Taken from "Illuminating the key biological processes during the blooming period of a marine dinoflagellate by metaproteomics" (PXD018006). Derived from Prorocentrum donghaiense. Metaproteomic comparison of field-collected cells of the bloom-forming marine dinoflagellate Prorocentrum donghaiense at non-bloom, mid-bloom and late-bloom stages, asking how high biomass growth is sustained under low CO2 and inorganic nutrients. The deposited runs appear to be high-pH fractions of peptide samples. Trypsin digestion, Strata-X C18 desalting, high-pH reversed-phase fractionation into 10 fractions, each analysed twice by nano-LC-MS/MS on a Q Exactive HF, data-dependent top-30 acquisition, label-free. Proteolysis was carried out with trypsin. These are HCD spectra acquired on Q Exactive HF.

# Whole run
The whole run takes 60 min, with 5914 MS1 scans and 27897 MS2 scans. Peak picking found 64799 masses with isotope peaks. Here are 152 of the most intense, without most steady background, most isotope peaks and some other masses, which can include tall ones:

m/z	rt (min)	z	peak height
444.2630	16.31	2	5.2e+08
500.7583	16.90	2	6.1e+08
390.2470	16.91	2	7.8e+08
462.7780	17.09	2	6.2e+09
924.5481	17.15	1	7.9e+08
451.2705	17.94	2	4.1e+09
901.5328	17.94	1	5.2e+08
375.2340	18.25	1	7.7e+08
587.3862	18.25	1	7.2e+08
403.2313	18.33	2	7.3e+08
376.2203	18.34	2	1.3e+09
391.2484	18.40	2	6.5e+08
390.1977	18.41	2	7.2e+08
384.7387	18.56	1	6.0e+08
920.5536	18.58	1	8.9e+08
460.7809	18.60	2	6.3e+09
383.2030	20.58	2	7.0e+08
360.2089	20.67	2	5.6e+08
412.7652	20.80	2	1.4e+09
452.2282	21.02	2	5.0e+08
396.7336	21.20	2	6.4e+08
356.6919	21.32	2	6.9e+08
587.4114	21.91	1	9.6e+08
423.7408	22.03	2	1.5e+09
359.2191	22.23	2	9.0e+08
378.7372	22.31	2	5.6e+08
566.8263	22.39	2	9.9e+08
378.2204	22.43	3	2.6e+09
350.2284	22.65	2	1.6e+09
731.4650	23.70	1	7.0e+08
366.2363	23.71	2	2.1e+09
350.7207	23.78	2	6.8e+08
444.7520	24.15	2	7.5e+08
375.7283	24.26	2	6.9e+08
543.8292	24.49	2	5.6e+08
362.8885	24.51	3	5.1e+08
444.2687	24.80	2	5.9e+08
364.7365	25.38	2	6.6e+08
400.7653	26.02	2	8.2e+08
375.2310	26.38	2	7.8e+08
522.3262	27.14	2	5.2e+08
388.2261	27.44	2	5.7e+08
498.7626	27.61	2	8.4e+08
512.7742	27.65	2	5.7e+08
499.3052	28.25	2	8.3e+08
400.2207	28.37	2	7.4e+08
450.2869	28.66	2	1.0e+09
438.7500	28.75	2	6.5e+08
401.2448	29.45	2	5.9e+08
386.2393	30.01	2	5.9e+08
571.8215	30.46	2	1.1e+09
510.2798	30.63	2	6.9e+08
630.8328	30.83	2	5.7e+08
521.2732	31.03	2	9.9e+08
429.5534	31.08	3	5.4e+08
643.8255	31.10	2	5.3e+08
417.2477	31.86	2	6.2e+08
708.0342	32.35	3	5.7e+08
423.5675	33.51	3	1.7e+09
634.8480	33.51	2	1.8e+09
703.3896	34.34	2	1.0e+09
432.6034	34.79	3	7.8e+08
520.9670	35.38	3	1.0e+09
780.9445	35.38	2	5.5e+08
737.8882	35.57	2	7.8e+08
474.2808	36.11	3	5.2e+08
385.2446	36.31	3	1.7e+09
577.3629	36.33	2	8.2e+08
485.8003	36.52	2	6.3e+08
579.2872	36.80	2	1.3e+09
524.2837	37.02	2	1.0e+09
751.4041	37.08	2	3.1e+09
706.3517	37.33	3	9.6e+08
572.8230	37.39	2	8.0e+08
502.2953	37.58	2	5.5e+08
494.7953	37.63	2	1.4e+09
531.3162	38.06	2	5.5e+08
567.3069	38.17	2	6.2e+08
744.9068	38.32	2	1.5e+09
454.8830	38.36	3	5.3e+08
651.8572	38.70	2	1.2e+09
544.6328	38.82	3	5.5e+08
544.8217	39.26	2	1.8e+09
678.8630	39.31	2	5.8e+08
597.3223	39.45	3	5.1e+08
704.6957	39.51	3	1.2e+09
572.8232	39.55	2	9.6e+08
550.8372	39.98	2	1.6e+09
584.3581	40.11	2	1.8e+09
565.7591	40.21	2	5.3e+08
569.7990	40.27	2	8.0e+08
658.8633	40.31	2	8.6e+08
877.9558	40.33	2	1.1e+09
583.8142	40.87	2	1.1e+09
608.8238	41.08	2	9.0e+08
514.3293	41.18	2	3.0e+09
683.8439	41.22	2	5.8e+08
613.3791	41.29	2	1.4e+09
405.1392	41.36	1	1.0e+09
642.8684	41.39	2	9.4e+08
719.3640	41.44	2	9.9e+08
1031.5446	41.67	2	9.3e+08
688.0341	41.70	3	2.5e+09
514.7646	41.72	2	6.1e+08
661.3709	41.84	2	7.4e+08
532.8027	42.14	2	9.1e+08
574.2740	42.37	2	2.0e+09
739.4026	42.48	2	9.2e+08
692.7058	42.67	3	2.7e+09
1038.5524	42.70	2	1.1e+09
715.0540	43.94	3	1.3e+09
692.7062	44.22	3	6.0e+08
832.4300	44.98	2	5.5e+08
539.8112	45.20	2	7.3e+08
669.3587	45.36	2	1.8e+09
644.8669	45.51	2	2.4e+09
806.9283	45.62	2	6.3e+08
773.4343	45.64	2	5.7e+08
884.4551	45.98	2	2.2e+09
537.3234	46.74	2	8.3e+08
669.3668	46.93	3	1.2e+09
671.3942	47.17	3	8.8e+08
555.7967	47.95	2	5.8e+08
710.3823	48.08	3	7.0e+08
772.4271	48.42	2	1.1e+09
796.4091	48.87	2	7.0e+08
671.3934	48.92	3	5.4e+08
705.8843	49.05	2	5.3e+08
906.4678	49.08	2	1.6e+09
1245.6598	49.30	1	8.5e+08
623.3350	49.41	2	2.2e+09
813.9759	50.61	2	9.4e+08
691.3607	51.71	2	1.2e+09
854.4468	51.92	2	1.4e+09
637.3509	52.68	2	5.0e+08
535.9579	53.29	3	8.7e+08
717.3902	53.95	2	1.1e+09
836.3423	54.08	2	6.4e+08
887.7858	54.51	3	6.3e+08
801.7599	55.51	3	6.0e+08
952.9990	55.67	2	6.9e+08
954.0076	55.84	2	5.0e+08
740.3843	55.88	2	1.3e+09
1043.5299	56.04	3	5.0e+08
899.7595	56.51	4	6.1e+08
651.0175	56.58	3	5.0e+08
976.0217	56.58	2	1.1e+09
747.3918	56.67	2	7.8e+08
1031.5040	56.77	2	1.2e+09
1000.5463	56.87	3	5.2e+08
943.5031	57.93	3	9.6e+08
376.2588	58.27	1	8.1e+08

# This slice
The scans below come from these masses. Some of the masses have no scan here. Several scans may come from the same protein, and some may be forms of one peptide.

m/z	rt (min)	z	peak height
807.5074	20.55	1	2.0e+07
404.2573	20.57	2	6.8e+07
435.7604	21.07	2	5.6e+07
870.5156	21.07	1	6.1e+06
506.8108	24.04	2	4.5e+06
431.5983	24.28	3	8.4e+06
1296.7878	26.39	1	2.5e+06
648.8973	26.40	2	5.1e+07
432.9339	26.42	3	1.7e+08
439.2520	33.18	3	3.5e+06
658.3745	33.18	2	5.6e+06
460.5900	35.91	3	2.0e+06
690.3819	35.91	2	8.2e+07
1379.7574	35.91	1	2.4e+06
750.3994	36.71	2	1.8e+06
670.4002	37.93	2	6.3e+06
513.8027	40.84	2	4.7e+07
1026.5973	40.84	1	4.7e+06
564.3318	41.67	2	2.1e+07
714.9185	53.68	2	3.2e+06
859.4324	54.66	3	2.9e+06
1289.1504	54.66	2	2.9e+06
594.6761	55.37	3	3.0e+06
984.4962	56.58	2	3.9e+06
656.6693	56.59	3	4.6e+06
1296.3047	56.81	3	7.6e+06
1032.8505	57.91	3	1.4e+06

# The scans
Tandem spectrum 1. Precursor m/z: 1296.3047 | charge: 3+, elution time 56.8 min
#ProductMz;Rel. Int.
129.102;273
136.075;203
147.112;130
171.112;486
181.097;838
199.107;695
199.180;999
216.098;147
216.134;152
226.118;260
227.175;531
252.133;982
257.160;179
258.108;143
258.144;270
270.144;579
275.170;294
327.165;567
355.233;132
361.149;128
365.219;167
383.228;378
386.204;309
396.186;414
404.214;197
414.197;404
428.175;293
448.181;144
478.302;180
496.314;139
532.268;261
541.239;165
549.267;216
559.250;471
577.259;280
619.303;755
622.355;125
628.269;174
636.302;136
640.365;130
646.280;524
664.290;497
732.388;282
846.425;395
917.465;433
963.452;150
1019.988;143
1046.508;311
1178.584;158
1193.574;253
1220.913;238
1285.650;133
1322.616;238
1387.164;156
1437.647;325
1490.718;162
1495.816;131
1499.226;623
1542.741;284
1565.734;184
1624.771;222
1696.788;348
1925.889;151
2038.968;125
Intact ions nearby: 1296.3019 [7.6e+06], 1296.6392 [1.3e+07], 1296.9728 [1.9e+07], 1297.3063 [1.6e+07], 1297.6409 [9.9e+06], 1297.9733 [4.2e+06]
Ion assignments: 199.180 [a2], 252.133 [PTA-H2O internal], 181.097 [PT-H2O internal], 619.303 [y5], 199.107 [PT internal], 1499.226 [y26(2+)], 270.144 [PTA internal], 327.165 [PTAG internal], 227.175 [b2], 171.112 [GI internal], 917.465 [y8], 414.197 [PTAGS internal], 846.425 [y7], 383.228 [LPTA internal], 1696.788 [y14], 1437.647 [y12], 1046.508 [y9], 386.204 [y3-H2O], 275.170 [y2], 428.175 [PQSD internal], 1542.741 [y27(2+)], 732.388 [y6], 577.259 [PTAGSY internal], 129.102 [y1-H2O], 258.144 [y2-NH3], 532.268 [y4], 226.118 [PQ internal], 1193.574 [y10], 1322.616 [y11], 1220.913 [y33(3+)], 136.075 [immonium Y], 404.214 [y3], 1565.734 [y13], 478.302 [b5-H2O], 257.160 [y2-H2O], 1490.718 [y26-NH3(2+)], 1178.584 [y20(2+)], 1925.889 [y16], 963.452 [y16(2+)], 216.098 [QS internal], 1019.988 [y17(2+)], 258.108 [QE internal], 496.314 [b5], 1285.650 [y22(2+)], 147.112 [y1], 640.365 [b7], 622.355 [b7-H2O], 2038.968 [y17]
Assignment: LLPTAGSYSPQSDTIFGILTQMKDEFEANLSQEQK
ID confidence: high
From: Uncharacterized protein (PCOR1329_LOCUS5676, A0ABN9PWI0, Prorocentrum cordatum)

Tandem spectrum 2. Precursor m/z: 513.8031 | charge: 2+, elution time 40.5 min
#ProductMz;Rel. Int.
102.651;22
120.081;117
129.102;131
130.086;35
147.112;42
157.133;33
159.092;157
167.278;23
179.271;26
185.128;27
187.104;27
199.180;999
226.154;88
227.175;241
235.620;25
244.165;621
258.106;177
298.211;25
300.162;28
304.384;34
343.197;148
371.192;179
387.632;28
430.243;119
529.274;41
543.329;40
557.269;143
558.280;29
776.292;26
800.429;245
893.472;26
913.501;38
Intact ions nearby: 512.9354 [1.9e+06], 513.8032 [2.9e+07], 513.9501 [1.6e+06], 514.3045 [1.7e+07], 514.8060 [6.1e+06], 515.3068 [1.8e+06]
Ion assignments: 199.180 [a2], 244.165 [y2], 800.429 [y7], 227.175 [b2], 371.192 [IAAD internal], 258.106 [AAD internal], 159.092 [immonium W], 129.102 [y1-H2O], 430.243 [y3], 226.154 [y2-H2O], 147.112 [y1], 543.329 [y4], 130.086 [y1-NH3], 157.133 [IA-CO internal], 185.128 [IA internal], 298.211 [b3]
Assignment: IIAADLWPK
ID confidence: high
From: Cytochrome c domain-containing protein (PCOR1329_LOCUS33126, A0ABN9SW50, Prorocentrum cordatum)

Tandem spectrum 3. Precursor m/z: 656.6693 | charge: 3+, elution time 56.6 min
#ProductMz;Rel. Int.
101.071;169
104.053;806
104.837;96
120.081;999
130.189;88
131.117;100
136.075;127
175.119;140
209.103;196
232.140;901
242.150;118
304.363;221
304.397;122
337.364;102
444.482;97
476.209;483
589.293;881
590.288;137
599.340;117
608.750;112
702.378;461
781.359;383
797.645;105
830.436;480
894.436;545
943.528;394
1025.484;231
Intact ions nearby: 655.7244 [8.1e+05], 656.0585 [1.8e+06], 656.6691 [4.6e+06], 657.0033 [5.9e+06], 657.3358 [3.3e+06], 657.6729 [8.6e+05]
Ion assignments: 120.081 [immonium F], 232.140 [y2], 589.293 [y5], 104.053 [immonium M], 894.436 [b8], 476.209 [y4], 830.436 [y7], 702.378 [y6], 943.528 [y8], 781.359 [b7], 1025.484 [b9], 209.103 [b2], 101.071 [immonium Q], 175.119 [y1], 242.150 [LQ internal]
Assignment: AHPDVFNLMLQILEDGR
ID confidence: high
From: Uncharacterized protein (PCOR1329_LOCUS12092, A0ABN9QL59, Prorocentrum cordatum)

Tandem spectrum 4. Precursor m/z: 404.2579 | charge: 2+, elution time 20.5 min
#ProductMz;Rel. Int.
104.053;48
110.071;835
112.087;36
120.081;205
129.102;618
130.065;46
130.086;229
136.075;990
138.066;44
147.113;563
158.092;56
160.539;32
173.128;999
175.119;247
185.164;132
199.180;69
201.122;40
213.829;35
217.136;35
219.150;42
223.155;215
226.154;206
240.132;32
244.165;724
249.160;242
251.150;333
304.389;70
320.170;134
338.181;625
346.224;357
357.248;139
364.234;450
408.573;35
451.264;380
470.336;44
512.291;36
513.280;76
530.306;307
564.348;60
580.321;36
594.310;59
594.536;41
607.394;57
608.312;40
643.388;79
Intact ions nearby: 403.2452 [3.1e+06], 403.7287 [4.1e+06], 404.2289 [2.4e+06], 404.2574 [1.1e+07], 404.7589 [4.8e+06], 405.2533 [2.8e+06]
Ion assignments: 173.128 [a2], 110.071 [immonium H], 244.165 [y2], 338.181 [b3], 129.102 [y1-H2O], 147.113 [y1], 364.234 [IHI internal], 451.264 [b4], 251.150 [IH internal], 130.086 [y1-NH3], 223.155 [IH-CO internal], 226.154 [y2-H2O], 357.248 [y3], 320.170 [b3-H2O], 643.388 [b6-H2O], 564.348 [b5], 607.394 [y5], 470.336 [y4], 201.122 [b2]
Assignment: SIHIIPK
ID confidence: high
From: Pyruvate kinase (PCOR1329_LOCUS84271, A0ABN9YET0, Prorocentrum cordatum)

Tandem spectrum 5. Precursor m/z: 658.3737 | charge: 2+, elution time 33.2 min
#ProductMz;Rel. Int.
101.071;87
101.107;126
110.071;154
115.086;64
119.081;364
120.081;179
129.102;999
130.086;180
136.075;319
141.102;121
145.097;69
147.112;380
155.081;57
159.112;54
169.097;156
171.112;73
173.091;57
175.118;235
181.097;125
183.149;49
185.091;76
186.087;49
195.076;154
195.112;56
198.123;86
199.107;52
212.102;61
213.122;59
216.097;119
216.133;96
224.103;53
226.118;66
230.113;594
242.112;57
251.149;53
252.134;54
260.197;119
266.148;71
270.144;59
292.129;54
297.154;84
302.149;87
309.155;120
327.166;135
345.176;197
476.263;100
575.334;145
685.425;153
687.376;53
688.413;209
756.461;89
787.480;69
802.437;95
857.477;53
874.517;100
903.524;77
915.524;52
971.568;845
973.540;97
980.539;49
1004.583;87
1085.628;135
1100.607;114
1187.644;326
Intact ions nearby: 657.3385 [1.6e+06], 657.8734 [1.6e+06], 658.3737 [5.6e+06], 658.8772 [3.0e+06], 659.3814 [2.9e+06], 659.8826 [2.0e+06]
Ion assignments: 971.568 [y9], 1187.644 [y11], 175.118 [y1], 688.413 [y6], 345.176 [b3], 575.334 [y5], 327.166 [b3-H2O], 101.107 [a1], 1100.607 [y10], 476.263 [y4], 874.517 [y8], 216.133 [b2], 198.123 [b2-H2O], 787.480 [y7], 199.107 [b2-NH3]
Assignment: KSEPSVIVAMVR
ID confidence: high
From: Protein kinase domain-containing protein (PCOR1329_LOCUS28682, A0ABN9SDE3, Prorocentrum cordatum)

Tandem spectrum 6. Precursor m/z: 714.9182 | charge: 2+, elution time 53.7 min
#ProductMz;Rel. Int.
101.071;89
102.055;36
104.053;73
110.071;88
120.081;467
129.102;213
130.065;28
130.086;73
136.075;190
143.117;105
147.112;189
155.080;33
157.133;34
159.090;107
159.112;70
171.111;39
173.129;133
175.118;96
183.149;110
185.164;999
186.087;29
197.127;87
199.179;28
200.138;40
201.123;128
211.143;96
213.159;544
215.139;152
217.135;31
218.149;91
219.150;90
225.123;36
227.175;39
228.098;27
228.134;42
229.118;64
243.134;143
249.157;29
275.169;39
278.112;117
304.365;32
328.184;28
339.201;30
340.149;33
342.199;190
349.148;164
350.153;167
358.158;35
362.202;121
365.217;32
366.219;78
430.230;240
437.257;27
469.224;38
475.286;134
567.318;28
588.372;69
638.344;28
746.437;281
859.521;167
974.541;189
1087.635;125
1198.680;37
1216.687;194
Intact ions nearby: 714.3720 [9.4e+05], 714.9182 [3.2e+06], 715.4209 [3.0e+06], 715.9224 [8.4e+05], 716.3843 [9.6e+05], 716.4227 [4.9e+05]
Ion assignments: 185.164 [a2], 213.159 [b2], 746.437 [y8], 129.102 [y1-H2O], 342.199 [b3], 974.541 [y10], 147.112 [y1], 859.521 [y9], 215.139 [TL internal], 243.134 [IE internal], 475.286 [y5], 201.123 [y2-NH3], 1087.635 [y11], 362.202 [y4], 143.117 [LG-CO internal], 218.149 [y2], 197.127 [TL-H2O internal], 130.086 [y1-NH3], 588.372 [y6], 229.118 [LD internal], 200.138 [y2-H2O], 171.111 [LG internal], 275.169 [y3], 227.175 [LL internal], 225.123 [IE-H2O internal], 102.055 [immonium E], 358.158 [ELD internal], 340.149 [ELD-H2O internal], 199.179 [LL-CO internal]
Assignment: VIELDLGTLLSGAK
ID confidence: high
From: Uncharacterized protein (PCOR1329_LOCUS12092, A0ABN9QL59, Prorocentrum cordatum)

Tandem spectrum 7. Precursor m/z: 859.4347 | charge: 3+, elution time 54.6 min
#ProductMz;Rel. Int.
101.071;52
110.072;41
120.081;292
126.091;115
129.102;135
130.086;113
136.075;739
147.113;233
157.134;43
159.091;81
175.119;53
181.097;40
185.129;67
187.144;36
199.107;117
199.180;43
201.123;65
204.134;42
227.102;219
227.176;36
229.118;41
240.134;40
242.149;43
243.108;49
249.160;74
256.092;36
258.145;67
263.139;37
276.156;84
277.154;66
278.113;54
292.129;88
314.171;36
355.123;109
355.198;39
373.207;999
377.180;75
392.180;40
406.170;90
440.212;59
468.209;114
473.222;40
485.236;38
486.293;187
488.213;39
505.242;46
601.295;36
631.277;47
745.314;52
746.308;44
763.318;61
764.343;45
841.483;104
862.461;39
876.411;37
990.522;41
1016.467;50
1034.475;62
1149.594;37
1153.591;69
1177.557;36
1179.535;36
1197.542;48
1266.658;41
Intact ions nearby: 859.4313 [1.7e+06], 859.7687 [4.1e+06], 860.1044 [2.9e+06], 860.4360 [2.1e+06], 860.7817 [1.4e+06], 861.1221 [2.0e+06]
Ion assignments: 373.207 [y3], 136.075 [immonium Y], 147.113 [y1], 227.102 [PE internal], 486.293 [y4], 129.102 [y1-H2O], 199.107 [PE-CO internal], 468.209 [b4-NH3], 130.086 [y1-NH3], 355.123 [b3-NH3], 406.170 [YQN internal], 292.129 [YQ internal], 276.156 [y2], 377.180 [NYV internal], 249.160 [LY-CO internal], 1153.591 [y9], 258.145 [y2-H2O], 277.154 [LY internal], 201.123 [IS internal], 1034.475 [b9], 763.318 [b6], 278.113 [NY internal], 745.314 [b6-H2O], 101.071 [a1], 1016.467 [b9-H2O], 243.108 [QN internal], 1197.542 [b10], 631.277 [b5-NH3], 505.242 [QNYV internal], 746.308 [b6-NH3], 199.180 [IL-CO internal], 1266.658 [y10], 990.522 [y8], 229.118 [DL internal], 392.180 [DLY internal], 862.461 [y7], 355.198 [y3-H2O], 485.236 [b4], 263.139 [YV internal], 876.411 [b7], 1179.535 [b10-H2O], 227.176 [IL internal]
Assignment: QQDLYDISAYILYQNYVIPEK
ID confidence: high
From: Cytochrome c domain-containing protein (PCOR1329_LOCUS33126, A0ABN9SW50, Prorocentrum cordatum)

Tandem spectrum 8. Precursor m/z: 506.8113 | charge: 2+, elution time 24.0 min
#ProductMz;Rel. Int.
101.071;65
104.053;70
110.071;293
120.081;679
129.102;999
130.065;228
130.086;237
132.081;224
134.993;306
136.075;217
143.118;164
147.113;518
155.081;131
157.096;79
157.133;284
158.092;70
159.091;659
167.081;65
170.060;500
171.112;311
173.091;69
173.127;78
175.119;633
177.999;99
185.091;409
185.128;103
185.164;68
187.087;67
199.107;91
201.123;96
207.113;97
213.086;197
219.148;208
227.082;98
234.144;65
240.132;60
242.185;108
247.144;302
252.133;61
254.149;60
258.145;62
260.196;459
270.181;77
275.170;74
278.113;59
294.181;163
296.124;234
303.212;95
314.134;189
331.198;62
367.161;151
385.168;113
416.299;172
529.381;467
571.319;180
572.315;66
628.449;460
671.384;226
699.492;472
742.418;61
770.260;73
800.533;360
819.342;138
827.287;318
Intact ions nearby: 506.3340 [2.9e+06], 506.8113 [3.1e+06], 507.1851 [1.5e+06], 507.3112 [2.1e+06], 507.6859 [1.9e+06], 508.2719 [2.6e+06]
Ion assignments: 175.119 [y1], 699.492 [y6], 529.381 [y4], 628.449 [y5], 185.091 [a2], 800.533 [y7], 296.124 [b3-H2O], 213.086 [b2], 314.134 [b3], 416.299 [y3], 367.161 [b4-H2O], 385.168 [b4], 303.212 [y2], 158.092 [y1-NH3]
Assignment: DPTAVLIKR
ID confidence: high
From: RanBP2-type domain-containing protein (PCOR1329_LOCUS45044, A0ABN9U4P0, Prorocentrum cordatum)

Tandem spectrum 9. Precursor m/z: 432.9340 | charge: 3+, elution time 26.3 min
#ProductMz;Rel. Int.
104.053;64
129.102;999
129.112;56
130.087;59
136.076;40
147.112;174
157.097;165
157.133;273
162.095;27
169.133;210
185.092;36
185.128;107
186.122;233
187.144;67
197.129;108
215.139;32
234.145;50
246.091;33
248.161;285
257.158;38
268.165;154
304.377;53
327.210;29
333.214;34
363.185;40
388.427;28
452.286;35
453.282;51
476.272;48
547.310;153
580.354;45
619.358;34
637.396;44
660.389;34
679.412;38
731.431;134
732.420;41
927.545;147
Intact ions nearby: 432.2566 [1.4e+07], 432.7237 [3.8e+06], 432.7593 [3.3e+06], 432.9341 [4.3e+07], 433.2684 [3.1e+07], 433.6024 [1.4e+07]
Ion assignments: 129.102 [y1-H2O], 248.161 [y2], 157.133 [a2], 147.112 [y1], 268.165 [PVA internal], 547.310 [y5], 927.545 [y9], 731.431 [y7], 185.128 [b2], 130.087 [y1-NH3], 476.272 [y4], 637.396 [b7], 363.185 [y3], 257.158 [AGK internal], 452.286 [PVAIA internal], 660.389 [y6]
Assignment: IAGKPVAIALDTK
ID confidence: high
From: Pyruvate kinase (PCOR1329_LOCUS84271, A0ABN9YET0, Prorocentrum cordatum)

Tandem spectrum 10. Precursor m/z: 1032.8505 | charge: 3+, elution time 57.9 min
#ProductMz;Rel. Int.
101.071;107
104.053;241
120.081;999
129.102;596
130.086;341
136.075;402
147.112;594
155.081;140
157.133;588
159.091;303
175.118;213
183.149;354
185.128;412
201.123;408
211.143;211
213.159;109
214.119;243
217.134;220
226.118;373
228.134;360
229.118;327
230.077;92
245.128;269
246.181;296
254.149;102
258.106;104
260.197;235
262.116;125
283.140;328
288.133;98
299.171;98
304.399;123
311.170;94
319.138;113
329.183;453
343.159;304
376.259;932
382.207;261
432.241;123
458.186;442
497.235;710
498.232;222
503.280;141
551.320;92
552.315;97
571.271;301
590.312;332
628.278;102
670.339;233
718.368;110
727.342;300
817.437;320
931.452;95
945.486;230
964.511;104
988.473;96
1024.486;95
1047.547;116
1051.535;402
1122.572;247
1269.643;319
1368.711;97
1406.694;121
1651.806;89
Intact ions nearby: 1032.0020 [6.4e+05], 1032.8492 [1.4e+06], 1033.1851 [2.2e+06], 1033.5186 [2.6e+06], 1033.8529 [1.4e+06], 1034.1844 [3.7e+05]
Ion assignments: 120.081 [immonium F], 497.235 [PQGVD internal], 129.102 [y1-H2O], 147.112 [y1], 458.186 [b4], 201.123 [a2], 1051.535 [y10], 226.118 [PQ internal], 228.134 [IN internal], 183.149 [IP-CO internal], 130.086 [y1-NH3], 590.312 [y6], 283.140 [PQG internal], 229.118 [b2], 817.437 [y8], 1269.643 [y12], 343.159 [b3], 571.271 [b5], 246.181 [y2], 382.207 [PQGV internal], 1122.572 [y11], 214.119 [VN internal], 104.053 [immonium M], 670.339 [b6], 211.143 [IP internal], 503.280 [y5], 262.116 [NF internal], 432.241 [y4], 319.138 [NFG internal], 718.368 [y7], 213.159 [LV internal], 101.071 [immonium Q], 258.106 [AAD internal], 964.511 [y9], 1368.711 [y13], 988.473 [b9], 931.452 [b8], 230.077 [ND internal]
Assignment: DINDLVNFGIPQGVDMVFASFVQSAADVK
ID confidence: high
From: Pyruvate kinase (PCOR1329_LOCUS84271, A0ABN9YET0, Prorocentrum cordatum)

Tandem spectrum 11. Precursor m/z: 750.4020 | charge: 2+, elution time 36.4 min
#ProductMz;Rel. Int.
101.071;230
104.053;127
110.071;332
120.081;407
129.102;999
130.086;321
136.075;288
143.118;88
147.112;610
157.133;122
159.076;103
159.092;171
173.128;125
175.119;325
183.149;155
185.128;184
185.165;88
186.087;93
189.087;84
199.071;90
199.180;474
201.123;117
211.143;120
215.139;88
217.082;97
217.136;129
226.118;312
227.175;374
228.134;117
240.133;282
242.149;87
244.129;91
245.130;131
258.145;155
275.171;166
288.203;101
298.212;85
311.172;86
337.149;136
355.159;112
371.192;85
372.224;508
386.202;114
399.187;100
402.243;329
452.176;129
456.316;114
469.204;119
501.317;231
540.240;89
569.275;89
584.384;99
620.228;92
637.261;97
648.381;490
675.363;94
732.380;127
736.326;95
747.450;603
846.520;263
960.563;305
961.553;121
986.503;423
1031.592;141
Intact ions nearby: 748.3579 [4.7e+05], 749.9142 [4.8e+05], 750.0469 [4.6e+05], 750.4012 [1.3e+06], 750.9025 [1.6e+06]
Ion assignments: 747.450 [y7], 648.381 [y6], 120.081 [immonium F], 402.243 [y4], 175.119 [y1], 960.563 [y9], 240.133 [b2], 846.520 [y8], 501.317 [y5], 101.071 [immonium Q], 1031.592 [y10], 337.149 [b3-H2O], 452.176 [b4-NH3], 469.204 [b4], 228.134 [GGL internal], 355.159 [b3], 288.203 [y2], 637.261 [b6-NH3], 736.326 [b7-NH3], 540.240 [b5]
Assignment: [Gln->pyro-Glu]-QKDNANVVFVGGLR
ID confidence: high
From: RRM domain-containing protein (PCOR1329_LOCUS21760, A0ABN9RNI2, Prorocentrum cordatum)

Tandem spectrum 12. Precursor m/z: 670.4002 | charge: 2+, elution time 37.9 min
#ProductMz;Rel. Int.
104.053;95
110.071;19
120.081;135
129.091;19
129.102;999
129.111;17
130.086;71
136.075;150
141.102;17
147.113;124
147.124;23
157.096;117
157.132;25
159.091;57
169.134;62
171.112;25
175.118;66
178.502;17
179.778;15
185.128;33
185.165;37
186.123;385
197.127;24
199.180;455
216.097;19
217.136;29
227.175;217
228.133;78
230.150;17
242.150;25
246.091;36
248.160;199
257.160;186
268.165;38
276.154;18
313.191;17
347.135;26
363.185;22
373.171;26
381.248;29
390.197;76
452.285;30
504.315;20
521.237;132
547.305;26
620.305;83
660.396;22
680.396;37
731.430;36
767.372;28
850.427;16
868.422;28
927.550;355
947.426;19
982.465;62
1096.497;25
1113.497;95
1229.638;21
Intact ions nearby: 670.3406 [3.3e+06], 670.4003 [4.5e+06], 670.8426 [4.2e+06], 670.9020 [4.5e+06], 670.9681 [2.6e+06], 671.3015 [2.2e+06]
Against scan 9, this peptide measures about 43.01 Da heavier. Shared peaks include scan 9's y1, y2, y3, y5, y6, y7 and y9. Shifted by that mass: scan 9's b2 to 228.133, b7 to 680.396.
Ion assignments: 129.102 [a1], 186.123 [GK internal], 927.550 [y9], 248.160 [y2], 257.160 [a3], 147.113 [y1], 157.096 [b1], 228.133 [b2], 130.086 [y1-NH3], 169.134 [PV-CO internal], 268.165 [PVA internal], 680.396 [b7], 731.430 [y7], 185.128 [AI internal], 452.285 [PVAIA internal], 381.248 [PVAI internal], 547.305 [y5], 157.132 [AI-CO internal], 171.112 [VA internal], 197.127 [PV internal], 363.185 [y3], 660.396 [y6], 230.150 [y2-H2O]
Assignment: [Carbamyl]-IAGKPVAIALDTK
ID confidence: fairly high
Also possible: IAGK[Carbamyl]PVAIALDTK (very low)
The fragments leave the site open.
From: Pyruvate kinase (PCOR1329_LOCUS84271, A0ABN9YET0, Prorocentrum cordatum)

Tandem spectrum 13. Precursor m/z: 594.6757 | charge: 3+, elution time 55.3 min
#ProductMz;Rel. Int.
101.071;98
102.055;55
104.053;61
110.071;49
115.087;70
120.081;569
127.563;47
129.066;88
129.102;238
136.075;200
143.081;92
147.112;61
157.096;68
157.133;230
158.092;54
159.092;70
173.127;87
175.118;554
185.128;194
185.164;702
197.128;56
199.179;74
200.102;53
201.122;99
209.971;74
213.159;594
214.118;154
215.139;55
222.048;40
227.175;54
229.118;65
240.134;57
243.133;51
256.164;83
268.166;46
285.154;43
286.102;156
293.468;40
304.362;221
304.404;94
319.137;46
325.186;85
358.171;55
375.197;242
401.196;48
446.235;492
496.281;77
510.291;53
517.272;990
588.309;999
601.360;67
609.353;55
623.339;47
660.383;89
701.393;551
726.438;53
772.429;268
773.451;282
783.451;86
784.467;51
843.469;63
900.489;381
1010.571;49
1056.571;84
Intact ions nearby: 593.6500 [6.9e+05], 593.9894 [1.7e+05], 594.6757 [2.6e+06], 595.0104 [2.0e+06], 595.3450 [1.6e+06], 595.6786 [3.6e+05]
Ion assignments: -
Assignment: no peptide assigned

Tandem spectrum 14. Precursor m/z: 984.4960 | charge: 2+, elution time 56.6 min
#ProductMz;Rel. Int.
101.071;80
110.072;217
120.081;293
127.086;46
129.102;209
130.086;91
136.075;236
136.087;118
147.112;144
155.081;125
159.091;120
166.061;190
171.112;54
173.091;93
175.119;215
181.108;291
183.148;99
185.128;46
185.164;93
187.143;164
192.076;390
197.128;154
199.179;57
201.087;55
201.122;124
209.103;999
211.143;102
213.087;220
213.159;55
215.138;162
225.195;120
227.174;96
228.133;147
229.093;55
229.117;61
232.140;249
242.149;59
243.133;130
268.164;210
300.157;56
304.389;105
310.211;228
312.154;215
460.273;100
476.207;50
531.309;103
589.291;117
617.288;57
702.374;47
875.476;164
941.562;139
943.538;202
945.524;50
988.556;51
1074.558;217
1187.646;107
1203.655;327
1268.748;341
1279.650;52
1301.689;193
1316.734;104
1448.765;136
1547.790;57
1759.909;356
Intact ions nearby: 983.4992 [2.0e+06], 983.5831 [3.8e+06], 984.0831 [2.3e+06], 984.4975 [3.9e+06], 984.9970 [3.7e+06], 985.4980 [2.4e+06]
Same neutral mass as scan 3, at another charge and at about the same time. Recurring here: scan 3's b2, y1, y2, y4, y5 and y6.
Ion assignments: 209.103 [b2], 1759.909 [y15], 120.081 [immonium F], 181.108 [a2], 232.140 [y2], 110.072 [immonium H], 1074.558 [y9], 312.154 [PDV internal], 175.119 [y1], 1301.689 [y11], 1448.765 [y12], 589.291 [y5], 1187.646 [y10], 101.071 [immonium Q], 476.207 [y4], 702.374 [y6]
Assignment: AHPDVFNLMLQILEDGR
ID confidence: fairly high
From: Uncharacterized protein (PCOR1329_LOCUS12092, A0ABN9QL59, Prorocentrum cordatum)

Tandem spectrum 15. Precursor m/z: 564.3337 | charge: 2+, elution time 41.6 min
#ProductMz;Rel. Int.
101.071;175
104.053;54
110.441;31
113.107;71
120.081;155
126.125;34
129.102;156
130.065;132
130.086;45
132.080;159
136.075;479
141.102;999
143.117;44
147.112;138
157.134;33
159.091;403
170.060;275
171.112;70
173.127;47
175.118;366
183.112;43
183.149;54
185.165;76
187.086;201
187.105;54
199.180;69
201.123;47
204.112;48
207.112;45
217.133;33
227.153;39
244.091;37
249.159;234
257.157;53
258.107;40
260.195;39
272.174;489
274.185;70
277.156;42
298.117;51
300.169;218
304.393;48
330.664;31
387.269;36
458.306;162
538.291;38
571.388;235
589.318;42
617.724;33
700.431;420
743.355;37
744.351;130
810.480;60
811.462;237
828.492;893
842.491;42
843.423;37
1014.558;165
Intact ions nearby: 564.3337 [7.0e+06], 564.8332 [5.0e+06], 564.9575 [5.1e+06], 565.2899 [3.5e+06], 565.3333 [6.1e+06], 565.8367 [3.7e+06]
Ion assignments: 828.492 [y7], 272.174 [a2], 700.431 [y6], 159.091 [immonium W], 175.118 [y1], 811.462 [y7-NH3], 571.388 [y5], 300.169 [b2], 101.071 [immonium Q], 1014.558 [y8], 458.306 [y4], 274.185 [y2], 810.480 [y7-H2O], 257.157 [y2-NH3], 258.107 [QE internal], 387.269 [y3]
Assignment: IWQELALVR
ID confidence: high
From: OBG-type G domain-containing protein (PCOR1329_LOCUS27731, A0ABN9S9G1, Prorocentrum cordatum)

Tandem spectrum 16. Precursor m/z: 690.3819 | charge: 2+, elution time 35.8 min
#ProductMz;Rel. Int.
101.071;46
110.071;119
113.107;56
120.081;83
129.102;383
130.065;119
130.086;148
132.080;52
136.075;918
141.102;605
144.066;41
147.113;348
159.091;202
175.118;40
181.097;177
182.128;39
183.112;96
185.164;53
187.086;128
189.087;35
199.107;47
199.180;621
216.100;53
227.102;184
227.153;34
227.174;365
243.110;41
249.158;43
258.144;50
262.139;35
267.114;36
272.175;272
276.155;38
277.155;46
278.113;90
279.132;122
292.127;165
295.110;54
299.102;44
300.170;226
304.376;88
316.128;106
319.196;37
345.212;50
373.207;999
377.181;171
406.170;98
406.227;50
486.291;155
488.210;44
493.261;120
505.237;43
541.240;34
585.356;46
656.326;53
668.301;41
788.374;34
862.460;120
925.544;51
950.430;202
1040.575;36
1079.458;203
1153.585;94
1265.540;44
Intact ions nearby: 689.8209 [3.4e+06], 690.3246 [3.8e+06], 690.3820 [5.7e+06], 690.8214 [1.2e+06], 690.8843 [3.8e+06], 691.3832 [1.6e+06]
Against scan 7, the neutral mass is about 1196.53 Da lighter. The peaks in common include that scan's y1, y2, y3, y4, y7 and y9.
Ion assignments: 373.207 [y3], 136.075 [immonium Y], 199.180 [a2], 129.102 [y1-H2O], 227.174 [b2], 147.113 [y1], 227.102 [PE internal], 377.181 [NYV internal], 292.127 [YQ internal], 486.291 [y4], 130.086 [y1-NH3], 862.460 [y7], 406.170 [YQN internal], 1153.585 [y9], 278.113 [NY internal], 258.144 [y2-H2O], 199.107 [PE-CO internal], 277.155 [LY internal], 585.356 [y5], 101.071 [immonium Q], 505.237 [QNYV internal], 249.158 [LY-CO internal], 243.110 [QN internal], 276.155 [y2]
Assignment: ILYQNYVIPEK
ID confidence: high
From: Cytochrome c domain-containing protein (PCOR1329_LOCUS33126, A0ABN9SW50, Prorocentrum cordatum)

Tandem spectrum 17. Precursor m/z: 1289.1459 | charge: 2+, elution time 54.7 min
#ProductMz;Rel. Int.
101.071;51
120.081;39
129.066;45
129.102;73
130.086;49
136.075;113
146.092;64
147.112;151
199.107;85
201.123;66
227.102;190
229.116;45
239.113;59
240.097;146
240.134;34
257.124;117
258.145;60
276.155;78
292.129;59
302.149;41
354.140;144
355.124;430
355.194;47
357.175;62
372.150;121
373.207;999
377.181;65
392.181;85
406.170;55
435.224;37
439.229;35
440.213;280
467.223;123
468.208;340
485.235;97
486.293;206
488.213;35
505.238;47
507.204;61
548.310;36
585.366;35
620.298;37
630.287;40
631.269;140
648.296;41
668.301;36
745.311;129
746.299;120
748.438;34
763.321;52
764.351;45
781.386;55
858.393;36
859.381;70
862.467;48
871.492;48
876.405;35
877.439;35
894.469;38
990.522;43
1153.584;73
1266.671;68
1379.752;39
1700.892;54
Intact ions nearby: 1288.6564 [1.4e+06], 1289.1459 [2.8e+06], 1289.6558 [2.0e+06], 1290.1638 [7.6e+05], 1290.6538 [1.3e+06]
Ion assignments: 373.207 [y3], 355.124 [b3-NH3], 468.208 [b4-NH3], 486.293 [y4], 227.102 [PE internal], 147.112 [y1], 240.097 [b2-NH3], 354.140 [b3-H2O], 631.269 [b5-NH3], 745.311 [b6-H2O], 467.223 [b4-H2O], 372.150 [b3], 746.299 [b6-NH3], 257.124 [b2], 136.075 [immonium Y], 485.235 [b4], 392.181 [DLY internal], 199.107 [PE-CO internal], 276.155 [y2], 1153.584 [y9], 129.102 [y1-H2O], 859.381 [b7-NH3], 1266.671 [y10], 201.123 [IS internal], 377.181 [NYV internal], 357.175 [QDL internal], 507.204 [DLYD internal], 258.145 [y2-H2O], 239.113 [b2-H2O], 292.129 [YQ internal], 406.170 [YQN internal], 1700.892 [y14], 763.321 [b6], 101.071 [a1], 130.086 [y1-NH3], 862.467 [y7], 355.194 [y3-H2O], 505.238 [QNYV internal], 229.116 [DL internal], 990.522 [y8], 648.296 [b5], 630.287 [b5-H2O], 1379.752 [y11], 620.298 [a5], 435.224 [ISAY internal], 858.393 [b7-H2O], 585.366 [y5], 876.405 [b7]
Assignment: QQDLYDISAYILYQNYVIPEK at M+1
ID confidence: high
From: Cytochrome c domain-containing protein (PCOR1329_LOCUS33126, A0ABN9SW50, Prorocentrum cordatum)

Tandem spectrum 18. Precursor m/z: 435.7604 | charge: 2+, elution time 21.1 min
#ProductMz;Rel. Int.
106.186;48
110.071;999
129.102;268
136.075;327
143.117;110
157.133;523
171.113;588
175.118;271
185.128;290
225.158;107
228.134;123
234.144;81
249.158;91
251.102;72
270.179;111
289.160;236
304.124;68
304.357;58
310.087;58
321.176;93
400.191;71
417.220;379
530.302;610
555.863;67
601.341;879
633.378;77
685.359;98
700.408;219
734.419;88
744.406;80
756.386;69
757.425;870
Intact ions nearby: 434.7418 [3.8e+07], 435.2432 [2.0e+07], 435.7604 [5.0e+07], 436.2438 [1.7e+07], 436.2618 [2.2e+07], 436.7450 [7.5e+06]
Ion assignments: 601.341 [y6], 757.425 [y8], 530.302 [y5], 171.113 [b2], 157.133 [AI-CO internal], 417.220 [y4], 185.128 [AI internal], 175.118 [y1], 289.160 [y3], 700.408 [y7], 228.134 [GVA internal], 270.179 [b3], 143.117 [a2], 400.191 [y4-NH3]
Assignment: IGVAIQGGR
ID confidence: high
From: PDZ domain-containing protein (PCOR1329_LOCUS43007, A0ABN9TWI8, Prorocentrum cordatum)

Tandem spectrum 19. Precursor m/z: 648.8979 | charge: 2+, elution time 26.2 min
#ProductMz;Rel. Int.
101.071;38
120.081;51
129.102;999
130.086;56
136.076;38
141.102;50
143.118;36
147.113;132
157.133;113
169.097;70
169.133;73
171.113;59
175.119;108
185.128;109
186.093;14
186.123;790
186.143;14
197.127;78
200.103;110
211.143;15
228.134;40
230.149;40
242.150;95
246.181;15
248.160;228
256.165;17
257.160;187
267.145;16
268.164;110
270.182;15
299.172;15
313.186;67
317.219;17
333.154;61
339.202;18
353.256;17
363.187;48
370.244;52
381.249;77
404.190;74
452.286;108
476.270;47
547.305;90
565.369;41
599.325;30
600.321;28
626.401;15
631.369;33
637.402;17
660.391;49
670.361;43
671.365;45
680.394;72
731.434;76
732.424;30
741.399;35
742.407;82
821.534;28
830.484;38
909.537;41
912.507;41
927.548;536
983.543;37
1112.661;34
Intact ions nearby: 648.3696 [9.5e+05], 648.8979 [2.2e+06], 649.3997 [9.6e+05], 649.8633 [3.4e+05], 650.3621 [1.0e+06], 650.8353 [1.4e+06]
Same neutral mass as scan 9, at another charge and at about the same time. Recurring here: that scan's y1, y2, y3, y4, y5, y6, y7 and y9.
Ion assignments: 129.102 [y1-H2O], 927.548 [y9], 248.160 [y2], 257.160 [AGK internal], 147.113 [y1], 157.133 [a2], 268.164 [PVA internal], 185.128 [b2], 452.286 [PVAIA internal], 242.150 [b3], 547.305 [y5], 381.249 [PVAI internal], 731.434 [y7], 130.086 [y1-NH3], 370.244 [b4], 660.391 [y6], 363.187 [y3], 476.270 [y4], 909.537 [y9-H2O], 565.369 [PVAIAL internal], 230.149 [y2-H2O], 1112.661 [y11], 256.165 [AIA internal], 637.402 [b7]
Assignment: IAGKPVAIALDTK
ID confidence: high
From: Pyruvate kinase (PCOR1329_LOCUS84271, A0ABN9YET0, Prorocentrum cordatum)

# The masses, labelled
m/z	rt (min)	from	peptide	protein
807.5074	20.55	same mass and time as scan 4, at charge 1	SIHIIPK	Pyruvate kinase (A0ABN9YET0)
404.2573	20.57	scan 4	SIHIIPK	Pyruvate kinase (A0ABN9YET0)
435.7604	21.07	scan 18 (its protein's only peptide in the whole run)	IGVAIQGGR	PDZ domain-containing protein (A0ABN9TWI8) (rests on one peptide)
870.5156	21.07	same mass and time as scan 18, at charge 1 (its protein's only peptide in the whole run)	IGVAIQGGR	PDZ domain-containing protein (A0ABN9TWI8) (rests on one peptide)
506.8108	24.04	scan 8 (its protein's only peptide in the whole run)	DPTAVLIKR	RanBP2-type domain-containing protein (A0ABN9U4P0) (rests on one peptide)
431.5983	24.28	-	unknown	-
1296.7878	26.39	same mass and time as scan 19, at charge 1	IAGKPVAIALDTK	Pyruvate kinase (A0ABN9YET0)
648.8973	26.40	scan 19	IAGKPVAIALDTK	Pyruvate kinase (A0ABN9YET0)
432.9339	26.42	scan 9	IAGKPVAIALDTK	Pyruvate kinase (A0ABN9YET0)
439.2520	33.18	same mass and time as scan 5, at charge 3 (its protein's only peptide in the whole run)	KSEPSVIVAMVR	Protein kinase domain-containing protein (A0ABN9SDE3) (rests on one peptide)
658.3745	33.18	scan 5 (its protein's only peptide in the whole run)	KSEPSVIVAMVR	Protein kinase domain-containing protein (A0ABN9SDE3) (rests on one peptide)
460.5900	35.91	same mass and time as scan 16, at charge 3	ILYQNYVIPEK	Cytochrome c domain-containing protein (A0ABN9SW50)
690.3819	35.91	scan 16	ILYQNYVIPEK	Cytochrome c domain-containing protein (A0ABN9SW50)
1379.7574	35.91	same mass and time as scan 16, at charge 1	ILYQNYVIPEK	Cytochrome c domain-containing protein (A0ABN9SW50)
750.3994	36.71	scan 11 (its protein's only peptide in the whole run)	[Gln->pyro-Glu]-QKDNANVVFVGGLR	RRM domain-containing protein (A0ABN9RNI2) (rests on one peptide)
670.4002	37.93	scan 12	[Carbamyl]-IAGKPVAIALDTK (site uncertain)	Pyruvate kinase (A0ABN9YET0)
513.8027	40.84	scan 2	IIAADLWPK	Cytochrome c domain-containing protein (A0ABN9SW50)
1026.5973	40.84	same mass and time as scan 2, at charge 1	IIAADLWPK	Cytochrome c domain-containing protein (A0ABN9SW50)
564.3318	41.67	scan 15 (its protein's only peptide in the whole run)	IWQELALVR	OBG-type G domain-containing protein (A0ABN9S9G1) (rests on one peptide)
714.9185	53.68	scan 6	VIELDLGTLLSGAK	Uncharacterized protein (A0ABN9QL59)
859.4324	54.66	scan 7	QQDLYDISAYILYQNYVIPEK	Cytochrome c domain-containing protein (A0ABN9SW50)
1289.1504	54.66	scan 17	QQDLYDISAYILYQNYVIPEK at M+1	Cytochrome c domain-containing protein (A0ABN9SW50)
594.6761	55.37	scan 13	unknown	-
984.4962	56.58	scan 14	AHPDVFNLMLQILEDGR	Uncharacterized protein (A0ABN9QL59)
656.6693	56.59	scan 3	AHPDVFNLMLQILEDGR	Uncharacterized protein (A0ABN9QL59)
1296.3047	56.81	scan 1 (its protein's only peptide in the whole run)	LLPTAGSYSPQSDTIFGILTQMKDEFEANLSQEQK	Uncharacterized protein (A0ABN9PWI0) (rests on one peptide)
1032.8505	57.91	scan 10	DINDLVNFGIPQGVDMVFASFVQSAADVK	Pyruvate kinase (A0ABN9YET0)

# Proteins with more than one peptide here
- Scans 2, 7, 16 and 17: 3 peptides of Cytochrome c domain-containing protein (PCOR1329_LOCUS33126, A0ABN9SW50, Prorocentrum cordatum). These scans cover residues 335-343 and 349-369 of its 377 residues.
- Scans 3, 6 and 14: 2 peptides of Uncharacterized protein (PCOR1329_LOCUS12092, A0ABN9QL59, Prorocentrum cordatum). These scans cover residues 234-247 and 642-658 of its 828 residues.
- Scans 4, 9, 10, 12 and 19: 3 peptides of Pyruvate kinase (PCOR1329_LOCUS84271, A0ABN9YET0, Prorocentrum cordatum). These scans cover residues 109-121, 227-255 and 267-273 of its 531 residues.